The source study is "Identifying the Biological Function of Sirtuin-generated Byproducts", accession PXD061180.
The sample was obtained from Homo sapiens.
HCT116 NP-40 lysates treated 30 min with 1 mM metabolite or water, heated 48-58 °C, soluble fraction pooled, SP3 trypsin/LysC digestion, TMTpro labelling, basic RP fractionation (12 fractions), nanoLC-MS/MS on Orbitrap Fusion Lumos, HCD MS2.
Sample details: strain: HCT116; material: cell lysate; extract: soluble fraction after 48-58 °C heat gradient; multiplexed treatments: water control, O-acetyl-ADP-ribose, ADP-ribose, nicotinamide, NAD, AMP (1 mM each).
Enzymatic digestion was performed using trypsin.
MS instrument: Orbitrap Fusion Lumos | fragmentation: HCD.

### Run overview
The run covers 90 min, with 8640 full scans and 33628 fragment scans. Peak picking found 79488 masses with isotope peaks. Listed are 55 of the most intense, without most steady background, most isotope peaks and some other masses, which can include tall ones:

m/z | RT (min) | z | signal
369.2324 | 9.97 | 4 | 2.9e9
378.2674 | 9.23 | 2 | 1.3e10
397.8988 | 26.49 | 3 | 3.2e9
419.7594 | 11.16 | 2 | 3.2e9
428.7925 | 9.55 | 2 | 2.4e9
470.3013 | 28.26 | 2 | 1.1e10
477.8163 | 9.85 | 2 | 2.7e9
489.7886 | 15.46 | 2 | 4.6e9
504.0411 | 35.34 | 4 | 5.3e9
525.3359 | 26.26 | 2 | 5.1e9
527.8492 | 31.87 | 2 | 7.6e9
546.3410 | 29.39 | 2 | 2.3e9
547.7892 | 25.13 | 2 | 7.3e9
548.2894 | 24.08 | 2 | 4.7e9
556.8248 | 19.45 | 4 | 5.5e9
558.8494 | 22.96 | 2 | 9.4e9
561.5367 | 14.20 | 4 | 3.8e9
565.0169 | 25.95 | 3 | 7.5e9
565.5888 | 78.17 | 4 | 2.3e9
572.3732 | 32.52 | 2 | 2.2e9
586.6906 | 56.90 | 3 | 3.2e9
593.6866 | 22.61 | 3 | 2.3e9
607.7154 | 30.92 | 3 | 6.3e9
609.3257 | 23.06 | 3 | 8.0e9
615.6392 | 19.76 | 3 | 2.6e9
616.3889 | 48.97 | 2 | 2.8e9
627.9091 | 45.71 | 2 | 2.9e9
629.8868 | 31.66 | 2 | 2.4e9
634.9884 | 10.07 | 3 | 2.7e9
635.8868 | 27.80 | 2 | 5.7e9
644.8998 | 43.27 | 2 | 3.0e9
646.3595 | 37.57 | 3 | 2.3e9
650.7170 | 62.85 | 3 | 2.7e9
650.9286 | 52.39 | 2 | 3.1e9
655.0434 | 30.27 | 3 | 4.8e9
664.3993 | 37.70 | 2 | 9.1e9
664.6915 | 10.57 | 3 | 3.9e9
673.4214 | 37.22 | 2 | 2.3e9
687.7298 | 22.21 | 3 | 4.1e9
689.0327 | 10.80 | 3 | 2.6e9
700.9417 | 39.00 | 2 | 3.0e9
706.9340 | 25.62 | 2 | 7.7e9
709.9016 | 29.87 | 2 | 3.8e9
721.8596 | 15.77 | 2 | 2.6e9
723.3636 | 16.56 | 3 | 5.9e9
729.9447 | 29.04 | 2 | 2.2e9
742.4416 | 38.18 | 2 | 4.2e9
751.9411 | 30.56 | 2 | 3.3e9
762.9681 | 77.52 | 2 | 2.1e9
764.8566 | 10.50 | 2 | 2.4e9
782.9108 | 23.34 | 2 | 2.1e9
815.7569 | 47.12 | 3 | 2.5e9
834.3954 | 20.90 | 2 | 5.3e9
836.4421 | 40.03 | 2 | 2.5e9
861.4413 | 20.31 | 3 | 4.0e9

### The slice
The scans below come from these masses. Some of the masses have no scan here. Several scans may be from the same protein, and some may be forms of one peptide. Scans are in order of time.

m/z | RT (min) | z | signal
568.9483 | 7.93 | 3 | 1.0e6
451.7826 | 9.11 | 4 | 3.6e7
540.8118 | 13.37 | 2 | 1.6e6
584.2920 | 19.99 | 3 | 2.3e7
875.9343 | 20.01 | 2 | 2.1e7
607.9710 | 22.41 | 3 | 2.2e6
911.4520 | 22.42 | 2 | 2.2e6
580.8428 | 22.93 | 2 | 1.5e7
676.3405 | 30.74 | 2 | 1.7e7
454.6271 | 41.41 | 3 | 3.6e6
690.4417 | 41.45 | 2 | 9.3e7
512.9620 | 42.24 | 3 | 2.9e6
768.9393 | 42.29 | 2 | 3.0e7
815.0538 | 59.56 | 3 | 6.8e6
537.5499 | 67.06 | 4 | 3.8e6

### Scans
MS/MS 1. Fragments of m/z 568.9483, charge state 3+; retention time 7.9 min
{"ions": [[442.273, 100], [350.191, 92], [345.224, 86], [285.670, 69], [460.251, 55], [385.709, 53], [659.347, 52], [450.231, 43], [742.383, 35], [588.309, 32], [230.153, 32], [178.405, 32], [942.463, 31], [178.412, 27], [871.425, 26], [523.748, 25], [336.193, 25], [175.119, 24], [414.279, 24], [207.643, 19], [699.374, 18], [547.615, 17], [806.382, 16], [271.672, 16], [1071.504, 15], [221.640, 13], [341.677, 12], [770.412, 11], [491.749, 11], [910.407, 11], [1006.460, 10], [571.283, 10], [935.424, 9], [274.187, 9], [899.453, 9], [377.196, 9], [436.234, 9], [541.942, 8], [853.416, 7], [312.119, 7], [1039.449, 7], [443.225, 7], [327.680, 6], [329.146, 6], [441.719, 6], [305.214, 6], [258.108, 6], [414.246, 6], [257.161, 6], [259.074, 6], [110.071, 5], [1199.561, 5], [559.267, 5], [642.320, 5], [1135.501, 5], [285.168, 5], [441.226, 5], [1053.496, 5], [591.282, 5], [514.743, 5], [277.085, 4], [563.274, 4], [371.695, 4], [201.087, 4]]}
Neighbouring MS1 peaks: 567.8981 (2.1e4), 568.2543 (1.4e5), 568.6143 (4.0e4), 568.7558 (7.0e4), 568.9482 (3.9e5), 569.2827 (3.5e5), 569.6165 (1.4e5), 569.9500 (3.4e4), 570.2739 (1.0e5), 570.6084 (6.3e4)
Possible sequences:
* [TMTpro]-HQEAEM[Oxidation]AQN[Deamidated]AVR, 0.99
From: Catenin beta-1 (CTNNB1, P35222)
What each peak is: 442.273 = b1, 350.191 = b3²⁺, 345.224 = y3, 285.670 = b2²⁺, 460.251 = y4, 385.709 = b4²⁺, 659.347 = y6, 450.231 = b5²⁺, 742.383 = y7-CH4SO, 588.309 = y5, 942.463 = y9-CH4SO, 871.425 = y8-CH4SO, 523.748 = b6²⁺, 175.119 = y1, 414.279 = a1, 699.374 = b3, 547.615 = precursor-CH4SO³⁺, 806.382 = y7, 1071.504 = y10-CH4SO, 221.640 = b1²⁺, 341.677 = b3-NH3²⁺, 770.412 = b4, 1006.460 = y9, 571.283 = y5-NH3, 935.424 = y8, 274.187 = y2, 899.453 = b5, 377.196 = b4-NH3²⁺, 443.225 = y4-NH3, 329.146 = internal QEA, 441.719 = b5-NH3²⁺, 305.214 = tag ion, 258.108 = internal QE, 257.161 = y2-NH3, 259.074 = internal EM[Oxidation]-H2O, 110.071 = imm(H), 1199.561 = y11-CH4SO, 559.267 = b7²⁺, 642.320 = y6-NH3, 1135.501 = y10, 441.226 = b5-H2O²⁺, 514.743 = b6-H2O²⁺, 277.085 = internal EM[Oxidation], 563.274 = precursor-NH3³⁺, 201.087 = internal EA

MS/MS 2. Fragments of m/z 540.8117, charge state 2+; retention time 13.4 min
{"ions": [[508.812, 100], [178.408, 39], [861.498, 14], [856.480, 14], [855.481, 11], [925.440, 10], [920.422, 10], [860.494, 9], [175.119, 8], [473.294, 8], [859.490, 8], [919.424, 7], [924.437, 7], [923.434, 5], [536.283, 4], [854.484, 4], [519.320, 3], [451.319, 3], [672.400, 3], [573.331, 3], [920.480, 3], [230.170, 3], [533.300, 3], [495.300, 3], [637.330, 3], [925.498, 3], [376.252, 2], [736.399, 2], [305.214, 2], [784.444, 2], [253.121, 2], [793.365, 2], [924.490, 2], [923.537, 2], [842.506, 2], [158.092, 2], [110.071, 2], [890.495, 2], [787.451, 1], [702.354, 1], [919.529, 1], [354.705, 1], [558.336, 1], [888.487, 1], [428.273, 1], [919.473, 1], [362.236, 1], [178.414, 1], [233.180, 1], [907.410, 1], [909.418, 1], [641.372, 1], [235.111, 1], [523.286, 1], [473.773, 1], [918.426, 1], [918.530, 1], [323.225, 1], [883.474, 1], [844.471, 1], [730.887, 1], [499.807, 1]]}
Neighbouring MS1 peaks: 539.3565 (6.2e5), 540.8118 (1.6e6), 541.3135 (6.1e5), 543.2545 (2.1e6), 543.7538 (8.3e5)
Possible sequences:
* [TMTpro]-AM[Oxidation]NVLGR, 0.60
From: Nuclear pore membrane glycoprotein 210 (NUP210, Q8TEM1), if the peptide is right
What each peak is: 508.812 = precursor-CH4SO²⁺, 175.119 = y1, 672.400 = b4-CH4SO, 573.331 = b3-CH4SO, 637.330 = b3, 376.252 = b1, 736.399 = b4, 305.214 = tag ion, 842.506 = b6-CH4SO, 158.092 = y1-NH3, 558.336 = y5, 888.487 = b6-H2O, 641.372 = y6-CH4SO, 523.286 = b2

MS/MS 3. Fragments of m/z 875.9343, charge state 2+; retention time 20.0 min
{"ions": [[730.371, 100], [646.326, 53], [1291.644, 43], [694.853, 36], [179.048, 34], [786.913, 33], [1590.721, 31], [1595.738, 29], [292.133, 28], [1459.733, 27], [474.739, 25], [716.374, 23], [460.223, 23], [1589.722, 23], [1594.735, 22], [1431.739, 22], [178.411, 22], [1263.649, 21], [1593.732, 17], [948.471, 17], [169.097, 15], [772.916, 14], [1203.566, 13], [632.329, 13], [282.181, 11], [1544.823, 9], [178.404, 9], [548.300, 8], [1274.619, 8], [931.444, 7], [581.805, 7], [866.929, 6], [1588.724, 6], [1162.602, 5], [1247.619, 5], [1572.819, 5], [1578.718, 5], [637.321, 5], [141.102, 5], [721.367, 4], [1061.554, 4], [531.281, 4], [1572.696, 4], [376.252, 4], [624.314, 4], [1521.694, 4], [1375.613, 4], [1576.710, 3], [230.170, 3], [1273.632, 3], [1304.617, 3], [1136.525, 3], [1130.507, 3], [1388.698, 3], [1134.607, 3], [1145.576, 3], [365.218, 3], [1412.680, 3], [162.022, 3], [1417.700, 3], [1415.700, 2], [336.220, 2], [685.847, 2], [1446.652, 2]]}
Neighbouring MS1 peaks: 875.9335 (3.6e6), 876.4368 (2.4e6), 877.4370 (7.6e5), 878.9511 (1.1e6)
Possible sequences:
* [TMTpro]-AGDREDITEPAIC[Carbamidomethyl], 0.99
From: Catenin beta-1 (CTNNB1, P35222)
What each peak is: 730.371 = b11²⁺, 646.326 = b9²⁺, 1291.644 = b9, 694.853 = b10²⁺, 179.048 = y1, 786.913 = b12²⁺, 292.133 = y2, 1459.733 = b11, 474.739 = b6²⁺, 460.223 = y4, 1431.739 = a11, 1263.649 = a9, 948.471 = b6, 169.097 = internal PA, 1203.566 = y10, 282.181 = internal PAI, 1544.823 = a12, 548.300 = b3, 1274.619 = b9-NH3, 931.444 = b6-NH3, 581.805 = b8²⁺, 866.929 = precursor-H2O²⁺, 1162.602 = b8, 1572.819 = b12, 637.321 = b9-H2O²⁺, 141.102 = internal PA-CO, 721.367 = b11-H2O²⁺, 1061.554 = b7, 531.281 = b7²⁺, 376.252 = b1, 1375.613 = y12, 1273.632 = b9-H2O, 1388.698 = b10, 1134.607 = a8, 1145.576 = b8-NH3, 685.847 = b10-H2O²⁺

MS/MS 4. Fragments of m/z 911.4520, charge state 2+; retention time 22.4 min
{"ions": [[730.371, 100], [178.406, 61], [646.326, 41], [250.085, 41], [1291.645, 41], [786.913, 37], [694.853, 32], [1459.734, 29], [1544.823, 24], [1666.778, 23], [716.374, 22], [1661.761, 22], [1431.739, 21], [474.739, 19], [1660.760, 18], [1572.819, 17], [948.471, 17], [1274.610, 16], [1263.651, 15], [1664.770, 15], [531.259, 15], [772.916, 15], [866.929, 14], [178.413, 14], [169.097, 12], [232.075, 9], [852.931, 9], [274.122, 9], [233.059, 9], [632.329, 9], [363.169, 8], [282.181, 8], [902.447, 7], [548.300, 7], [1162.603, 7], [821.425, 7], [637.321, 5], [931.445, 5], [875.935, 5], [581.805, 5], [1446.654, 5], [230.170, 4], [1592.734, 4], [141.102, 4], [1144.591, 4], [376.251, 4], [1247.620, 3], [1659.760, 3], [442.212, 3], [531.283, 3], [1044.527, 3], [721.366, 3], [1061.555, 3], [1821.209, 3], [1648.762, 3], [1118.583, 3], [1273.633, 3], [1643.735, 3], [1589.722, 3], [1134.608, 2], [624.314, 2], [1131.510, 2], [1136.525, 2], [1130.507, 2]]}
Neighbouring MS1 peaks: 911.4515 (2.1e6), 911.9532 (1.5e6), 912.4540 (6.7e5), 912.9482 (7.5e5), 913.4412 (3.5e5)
Against scan 3, this peptide measures about 71.04 Da heavier. Recurring here: scan 3's b8²⁺, b9, b9²⁺, b10²⁺, b11, b11²⁺, b12 and b12²⁺. Moved by the same mass: scan 3's y1 to 250.085 (y2 here), y2 to 363.169 (y3 here), y4 to 531.259 (y5 here), y10 to 1274.610 (y11 here), y12 to 1446.654 (y13 here).
Possible sequences:
* [TMTpro]-AGDREDITEPAIC[Carbamidomethyl]A, 0.99
From: Catenin beta-1 (CTNNB1, P35222)
What each peak is: 730.371 = b11²⁺, 646.326 = b9²⁺, 250.085 = y2, 1291.645 = b9, 786.913 = b12²⁺, 694.853 = b10²⁺, 1459.734 = b11, 1544.823 = a12, 1431.739 = a11, 1572.819 = b12, 948.471 = b6, 1274.610 = y11, 1263.651 = a9, 531.259 = y5, 866.929 = b13²⁺, 169.097 = internal PA, 232.075 = y2-H2O, 274.122 = internal IC[Carbamidomethyl], 363.169 = y3, 282.181 = internal PAI, 902.447 = precursor-H2O²⁺, 548.300 = b3, 1162.603 = b8, 637.321 = b9-H2O²⁺, 931.445 = b6-NH3, 581.805 = b8²⁺, 1446.654 = y13, 141.102 = internal PA-CO, 1144.591 = b8-H2O, 376.251 = b1, 442.212 = internal PAIC[Carbamidomethyl], 531.283 = b7²⁺, 1044.527 = b7-NH3, 721.366 = b11-H2O²⁺, 1061.555 = b7, 1273.633 = b9-H2O, 1134.608 = a8

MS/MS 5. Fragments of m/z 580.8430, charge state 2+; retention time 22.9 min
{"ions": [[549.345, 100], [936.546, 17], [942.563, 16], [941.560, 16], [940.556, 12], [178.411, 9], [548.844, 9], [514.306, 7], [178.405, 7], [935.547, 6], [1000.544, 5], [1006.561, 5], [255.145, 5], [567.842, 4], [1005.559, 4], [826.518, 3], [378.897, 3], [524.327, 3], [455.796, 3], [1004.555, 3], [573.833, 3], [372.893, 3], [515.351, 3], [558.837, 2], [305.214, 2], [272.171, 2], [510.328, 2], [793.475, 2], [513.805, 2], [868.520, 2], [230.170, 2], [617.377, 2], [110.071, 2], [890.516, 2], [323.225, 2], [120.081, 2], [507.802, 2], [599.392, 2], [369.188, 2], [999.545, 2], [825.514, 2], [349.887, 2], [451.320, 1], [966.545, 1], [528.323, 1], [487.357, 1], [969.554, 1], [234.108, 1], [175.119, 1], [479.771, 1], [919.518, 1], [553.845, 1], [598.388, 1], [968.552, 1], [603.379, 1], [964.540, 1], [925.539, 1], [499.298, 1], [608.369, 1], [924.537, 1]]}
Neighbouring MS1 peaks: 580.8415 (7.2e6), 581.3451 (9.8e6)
Possible sequences:
* [TMTpro]-PLM[Oxidation]LNPR, 0.65
From: NAD-dependent malic enzyme, mitochondrial (ME2, P23368), if the peptide is right
What each peak is: 548.844 = precursor-CH4SO²⁺, 255.145 = y2-NH3, 515.351 = b2, 305.214 = tag ion, 272.171 = y2, 369.188 = y3-NH3, 825.514 = b5-CH4SO, 487.357 = a2, 969.554 = b6-NH3, 175.119 = y1, 598.388 = b3-CH4SO, 968.552 = b6-H2O, 499.298 = y4

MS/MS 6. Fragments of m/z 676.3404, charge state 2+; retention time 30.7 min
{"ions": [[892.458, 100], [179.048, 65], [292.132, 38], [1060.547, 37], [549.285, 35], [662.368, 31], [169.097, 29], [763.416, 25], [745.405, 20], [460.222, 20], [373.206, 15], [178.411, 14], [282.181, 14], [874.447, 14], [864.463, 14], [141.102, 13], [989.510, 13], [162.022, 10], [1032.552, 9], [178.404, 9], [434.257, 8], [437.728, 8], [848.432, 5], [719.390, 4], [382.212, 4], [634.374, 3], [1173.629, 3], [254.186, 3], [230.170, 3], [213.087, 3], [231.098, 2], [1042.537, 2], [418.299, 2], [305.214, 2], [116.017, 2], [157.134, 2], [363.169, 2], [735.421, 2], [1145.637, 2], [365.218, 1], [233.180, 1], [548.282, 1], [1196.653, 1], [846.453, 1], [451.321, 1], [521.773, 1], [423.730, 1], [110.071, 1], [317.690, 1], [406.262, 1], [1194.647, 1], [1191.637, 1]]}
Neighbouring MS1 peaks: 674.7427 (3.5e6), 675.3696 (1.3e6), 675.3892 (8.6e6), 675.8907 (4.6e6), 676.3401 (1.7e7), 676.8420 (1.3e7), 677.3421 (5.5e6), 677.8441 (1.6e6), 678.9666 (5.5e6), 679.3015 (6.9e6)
Relative to scan 3, this peptide measures about 399.19 Da lighter. The peaks in common include scan 3's y1, y2 and y4. Moved by the same mass: scan 3's b6 to 549.285 (b2 here), b7 to 662.368 (b3 here), b8 to 763.416 (b4 here), b9 to 892.458 (b5 here), b10 to 989.510 (b6 here).
Possible sequences:
* [TMTpro]-EDITEPAIC[Carbamidomethyl], 0.99
From: Catenin beta-1 (CTNNB1, P35222)
What each peak is: 892.458 = b5, 179.048 = y1, 292.132 = y2, 1060.547 = b7, 549.285 = b2, 662.368 = b3, 169.097 = internal PA, 763.416 = b4, 745.405 = b4-H2O, 460.222 = y4, 282.181 = internal PAI, 874.447 = b5-H2O, 864.463 = a5, 141.102 = internal PA-CO, 989.510 = b6, 1032.552 = a7, 434.257 = b1, 634.374 = a3, 1173.629 = b8, 213.087 = internal TE-H2O, 231.098 = internal TE, 1042.537 = b7-H2O, 305.214 = tag ion, 363.169 = y3, 735.421 = a4, 1145.637 = a8, 406.262 = a1

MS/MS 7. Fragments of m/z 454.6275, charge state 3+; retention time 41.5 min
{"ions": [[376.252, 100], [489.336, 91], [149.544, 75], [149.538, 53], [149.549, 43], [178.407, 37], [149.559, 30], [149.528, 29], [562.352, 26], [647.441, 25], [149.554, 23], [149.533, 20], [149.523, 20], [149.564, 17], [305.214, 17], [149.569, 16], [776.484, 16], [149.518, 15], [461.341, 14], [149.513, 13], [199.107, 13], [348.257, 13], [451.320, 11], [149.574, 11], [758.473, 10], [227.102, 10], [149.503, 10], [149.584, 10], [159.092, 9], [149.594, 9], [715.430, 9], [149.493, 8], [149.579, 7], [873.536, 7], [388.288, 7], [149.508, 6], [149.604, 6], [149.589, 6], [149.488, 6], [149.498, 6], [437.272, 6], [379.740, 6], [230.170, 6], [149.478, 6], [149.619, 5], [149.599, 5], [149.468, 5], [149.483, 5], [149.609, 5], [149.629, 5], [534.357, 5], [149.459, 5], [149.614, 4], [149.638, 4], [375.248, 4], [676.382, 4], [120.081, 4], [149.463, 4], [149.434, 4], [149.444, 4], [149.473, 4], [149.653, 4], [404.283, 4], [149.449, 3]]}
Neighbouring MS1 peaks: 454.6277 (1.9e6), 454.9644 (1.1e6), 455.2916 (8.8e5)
Possible sequences:
* [TMTpro]-AIPELT[Dehydrated]K[TMTpro], 0.65
* [TMTpro]-ALPELT[Dehydrated]K[TMTpro], 0.25
Mass alone cannot separate the I and L versions.
From: Catenin beta-1 (CTNNB1, P35222) (or a close relative)
What each peak is (first sequence): 376.252 = b1, 489.336 = b2, 647.441 = y3, 305.214 = tag ion, 776.484 = y4, 461.341 = a2, 348.257 = a1, 451.320 = y1, 758.473 = y4-H2O, 715.430 = b4, 873.536 = y5, 437.272 = y5²⁺, 379.740 = y4-H2O²⁺, 534.357 = y2

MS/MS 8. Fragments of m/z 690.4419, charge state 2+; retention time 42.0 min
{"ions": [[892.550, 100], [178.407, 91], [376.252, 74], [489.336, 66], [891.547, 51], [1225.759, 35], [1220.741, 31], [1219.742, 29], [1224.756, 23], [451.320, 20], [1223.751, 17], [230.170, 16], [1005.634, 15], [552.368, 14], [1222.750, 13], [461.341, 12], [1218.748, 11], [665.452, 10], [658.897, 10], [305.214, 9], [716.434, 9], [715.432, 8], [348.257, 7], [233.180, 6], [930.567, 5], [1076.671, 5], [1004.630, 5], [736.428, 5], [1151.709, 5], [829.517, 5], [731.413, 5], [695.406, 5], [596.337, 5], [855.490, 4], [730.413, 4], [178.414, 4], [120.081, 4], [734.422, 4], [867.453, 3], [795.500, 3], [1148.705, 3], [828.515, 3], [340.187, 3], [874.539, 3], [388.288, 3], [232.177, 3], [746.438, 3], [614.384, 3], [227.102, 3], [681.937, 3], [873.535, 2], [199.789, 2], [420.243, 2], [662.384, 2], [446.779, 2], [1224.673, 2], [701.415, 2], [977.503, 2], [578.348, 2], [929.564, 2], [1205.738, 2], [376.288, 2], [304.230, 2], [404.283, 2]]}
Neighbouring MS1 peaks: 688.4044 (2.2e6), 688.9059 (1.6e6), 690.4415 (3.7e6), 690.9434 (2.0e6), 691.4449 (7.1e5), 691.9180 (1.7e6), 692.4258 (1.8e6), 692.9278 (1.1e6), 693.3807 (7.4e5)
Possible sequences:
* [TMTpro]-AIPELTK[TMTpro], 0.65
* [TMTpro]-ALPELTK[TMTpro], 0.25
Mass alone cannot separate the I and L versions.
From: Catenin beta-1 (CTNNB1, P35222) (or a close relative)
What each peak is (first sequence): 376.252 = b1, 489.336 = b2, 891.547 = y5, 451.320 = y1, 552.368 = y2, 461.341 = a2, 665.452 = y3, 305.214 = tag ion, 715.432 = b4, 348.257 = a1, 1004.630 = y6, 828.515 = b5, 340.187 = internal IPE, 873.535 = y5-H2O, 929.564 = b6

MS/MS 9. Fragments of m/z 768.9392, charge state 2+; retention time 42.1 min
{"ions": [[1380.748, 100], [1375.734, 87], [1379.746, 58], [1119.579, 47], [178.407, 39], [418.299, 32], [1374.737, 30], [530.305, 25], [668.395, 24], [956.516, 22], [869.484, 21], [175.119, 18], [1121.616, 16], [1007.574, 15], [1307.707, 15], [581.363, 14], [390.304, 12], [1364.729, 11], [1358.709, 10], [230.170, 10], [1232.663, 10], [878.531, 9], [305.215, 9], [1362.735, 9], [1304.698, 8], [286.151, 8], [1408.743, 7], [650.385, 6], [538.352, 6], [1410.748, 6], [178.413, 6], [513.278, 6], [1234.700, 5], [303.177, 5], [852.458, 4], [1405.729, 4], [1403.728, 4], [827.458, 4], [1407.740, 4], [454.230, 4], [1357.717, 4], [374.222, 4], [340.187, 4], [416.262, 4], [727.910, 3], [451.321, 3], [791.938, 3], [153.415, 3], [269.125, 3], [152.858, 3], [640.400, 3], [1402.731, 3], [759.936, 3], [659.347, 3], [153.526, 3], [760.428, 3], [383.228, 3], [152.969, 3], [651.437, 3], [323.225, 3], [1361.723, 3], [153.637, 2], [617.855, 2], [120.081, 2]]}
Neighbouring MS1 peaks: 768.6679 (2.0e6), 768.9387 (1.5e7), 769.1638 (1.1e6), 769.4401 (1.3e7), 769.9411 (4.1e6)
Possible sequences:
* [TMTpro]-LYSPIENIQR, 0.99
From: Catenin beta-1 (CTNNB1, P35222)
What each peak is: 1119.579 = y9, 418.299 = b1, 530.305 = y4, 668.395 = b3, 956.516 = y8, 869.484 = y7, 175.119 = y1, 1121.616 = b7, 1007.574 = b6, 581.363 = b2, 390.304 = a1, 878.531 = b5, 305.215 = tag ion, 286.151 = y2-NH3, 650.385 = b3-H2O, 513.278 = y4-NH3, 1234.700 = b8, 303.177 = y2, 852.458 = y7-NH3, 454.230 = internal PIEN, 340.187 = internal PIE, 416.262 = y3, 640.400 = a3, 759.936 = precursor-H2O²⁺, 659.347 = y5, 760.428 = precursor-NH3²⁺

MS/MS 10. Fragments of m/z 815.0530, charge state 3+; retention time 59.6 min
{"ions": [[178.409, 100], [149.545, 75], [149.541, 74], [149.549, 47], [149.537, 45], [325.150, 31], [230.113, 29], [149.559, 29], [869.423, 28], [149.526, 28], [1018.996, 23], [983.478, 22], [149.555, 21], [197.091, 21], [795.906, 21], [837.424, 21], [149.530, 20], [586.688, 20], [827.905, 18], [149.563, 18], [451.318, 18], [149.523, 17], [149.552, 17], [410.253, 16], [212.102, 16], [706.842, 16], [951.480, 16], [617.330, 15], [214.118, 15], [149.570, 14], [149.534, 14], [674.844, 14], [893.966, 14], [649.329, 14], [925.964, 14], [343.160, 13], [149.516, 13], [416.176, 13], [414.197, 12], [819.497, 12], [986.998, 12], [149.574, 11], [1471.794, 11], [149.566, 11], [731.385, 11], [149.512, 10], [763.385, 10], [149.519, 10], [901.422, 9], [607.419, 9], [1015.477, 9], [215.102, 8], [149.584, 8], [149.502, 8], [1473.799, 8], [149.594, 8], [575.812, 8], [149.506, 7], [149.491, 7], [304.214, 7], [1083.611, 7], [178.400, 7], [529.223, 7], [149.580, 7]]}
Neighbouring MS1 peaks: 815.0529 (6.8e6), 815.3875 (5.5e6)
Possible sequences:
* [Acetyl]-ATQADLM[Oxidation]ELDM[Oxidation]AMEPDRK[TMTpro], 0.85
* [Acetyl]-ATQADLM[Oxidation]ELDMAM[Oxidation]EPDRK[TMTpro], 0.10
Localization is not certain.
From: Catenin beta-1 (CTNNB1, P35222)
What each peak is (first sequence): 325.150 = b3-H2O, 869.423 = y12-CH4SO²⁺, 983.478 = y14-CH4SO²⁺, 197.091 = b2-H2O, 795.906 = y11-CH4SO²⁺, 827.905 = y11²⁺, 451.318 = y1, 410.253 = y4²⁺, 706.842 = y9²⁺, 617.330 = y8-CH4SO²⁺, 674.844 = y9-CH4SO²⁺, 649.329 = y8²⁺, 343.160 = b3, 416.176 = internal TQAD, 414.197 = b4, 819.497 = y4, 731.385 = y10-CH4SO²⁺, 763.385 = y10²⁺, 901.422 = y12²⁺, 607.419 = y2, 1015.477 = y14²⁺, 215.102 = b2, 575.812 = y7²⁺, 304.214 = y2²⁺, 529.223 = b5

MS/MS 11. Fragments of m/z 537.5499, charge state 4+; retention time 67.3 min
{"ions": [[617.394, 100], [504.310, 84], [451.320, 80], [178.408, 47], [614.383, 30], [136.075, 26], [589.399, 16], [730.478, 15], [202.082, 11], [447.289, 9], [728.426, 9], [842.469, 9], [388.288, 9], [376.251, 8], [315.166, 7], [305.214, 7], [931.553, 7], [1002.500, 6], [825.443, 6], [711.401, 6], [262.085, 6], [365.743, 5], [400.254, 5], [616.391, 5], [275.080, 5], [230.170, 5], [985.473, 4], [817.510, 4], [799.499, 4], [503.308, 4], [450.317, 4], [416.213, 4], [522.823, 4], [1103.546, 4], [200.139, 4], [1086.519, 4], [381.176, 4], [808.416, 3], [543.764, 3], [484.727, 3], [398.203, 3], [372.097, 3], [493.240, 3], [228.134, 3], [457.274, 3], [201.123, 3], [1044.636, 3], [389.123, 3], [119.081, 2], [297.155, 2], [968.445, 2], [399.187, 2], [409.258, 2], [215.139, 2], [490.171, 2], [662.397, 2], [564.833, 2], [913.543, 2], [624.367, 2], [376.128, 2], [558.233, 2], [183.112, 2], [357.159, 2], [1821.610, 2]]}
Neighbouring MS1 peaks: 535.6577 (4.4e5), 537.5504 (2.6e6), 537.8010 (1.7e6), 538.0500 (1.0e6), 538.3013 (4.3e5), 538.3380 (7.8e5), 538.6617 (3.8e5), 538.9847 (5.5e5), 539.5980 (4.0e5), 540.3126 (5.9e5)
Possible sequences:
* [TMTpro]-AAGILSNLTC[Carbamidomethyl]NNYK[TMTpro], 0.99
From: Catenin beta-1 (CTNNB1, P35222)
What each peak is: 617.394 = b4, 504.310 = b3, 451.320 = y1, 614.383 = y2, 136.075 = imm(Y), 589.399 = a4, 730.478 = b5, 202.082 = internal SN, 447.289 = b2, 728.426 = y3, 842.469 = y4, 376.251 = b1, 315.166 = internal LSN, 305.214 = tag ion, 931.553 = b7, 1002.500 = y5, 825.443 = y4-NH3, 711.401 = y3-NH3, 262.085 = internal TC[Carbamidomethyl], 275.080 = internal C[Carbamidomethyl]N, 985.473 = y5-NH3, 817.510 = b6, 799.499 = b6-H2O, 416.213 = internal SNLT, 1103.546 = y6, 200.139 = internal NL-CO, 1086.519 = y6-NH3, 543.764 = y6-NH3²⁺, 493.240 = y5-NH3²⁺, 228.134 = internal NL, 201.123 = internal LS, 1044.636 = b8, 389.123 = internal C[Carbamidomethyl]NN, 297.155 = internal LSN-H2O, 215.139 = internal LT, 490.171 = internal TC[Carbamidomethyl]NN, 913.543 = b7-H2O, 376.128 = internal TC[Carbamidomethyl]N, 183.112 = internal LS-H2O

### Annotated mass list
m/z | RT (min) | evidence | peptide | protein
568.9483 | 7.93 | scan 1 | [TMTpro]-HQEAEM[Oxidation]AQN[Deamidated]AVR | CTNNB1
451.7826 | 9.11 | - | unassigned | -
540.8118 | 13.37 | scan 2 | [TMTpro]-AM[Oxidation]NVLGR (uncertain) | NUP210, if the peptide is right
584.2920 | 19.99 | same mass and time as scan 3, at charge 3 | [TMTpro]-AGDREDITEPAIC[Carbamidomethyl] | CTNNB1
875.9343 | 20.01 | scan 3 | [TMTpro]-AGDREDITEPAIC[Carbamidomethyl] | CTNNB1
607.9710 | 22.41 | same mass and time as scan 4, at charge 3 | [TMTpro]-AGDREDITEPAIC[Carbamidomethyl]A | CTNNB1
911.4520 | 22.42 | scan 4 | [TMTpro]-AGDREDITEPAIC[Carbamidomethyl]A | CTNNB1
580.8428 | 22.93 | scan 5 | [TMTpro]-PLM[Oxidation]LNPR (uncertain) | ME2, if the peptide is right
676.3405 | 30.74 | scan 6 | [TMTpro]-EDITEPAIC[Carbamidomethyl] | CTNNB1
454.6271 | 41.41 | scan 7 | [TMTpro]-AIPELT[Dehydrated]K[TMTpro] (I or L uncertain) | CTNNB1 (or a close relative)
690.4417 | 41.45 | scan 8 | [TMTpro]-AIPELTK[TMTpro] (I or L uncertain) | CTNNB1 (or a close relative)
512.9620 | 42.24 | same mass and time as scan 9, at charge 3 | [TMTpro]-LYSPIENIQR | CTNNB1
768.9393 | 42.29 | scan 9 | [TMTpro]-LYSPIENIQR | CTNNB1
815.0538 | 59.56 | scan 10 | [Acetyl]-ATQADLM[Oxidation]ELDM[Oxidation]AMEPDRK[TMTpro] (site uncertain) | CTNNB1
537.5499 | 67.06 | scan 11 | [TMTpro]-AAGILSNLTC[Carbamidomethyl]NNYK[TMTpro] | CTNNB1

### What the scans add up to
- Scans 1, 3, 4, 6, 7, 8, 9, 10 and 11: 8 peptides of Catenin beta-1 (CTNNB1, P35222). These scans cover residues 2-19, 152-158, 420-433, 454-467, 475-486 and 603-612 of its 781 residues. 1 of the peptides could also come from a close relative.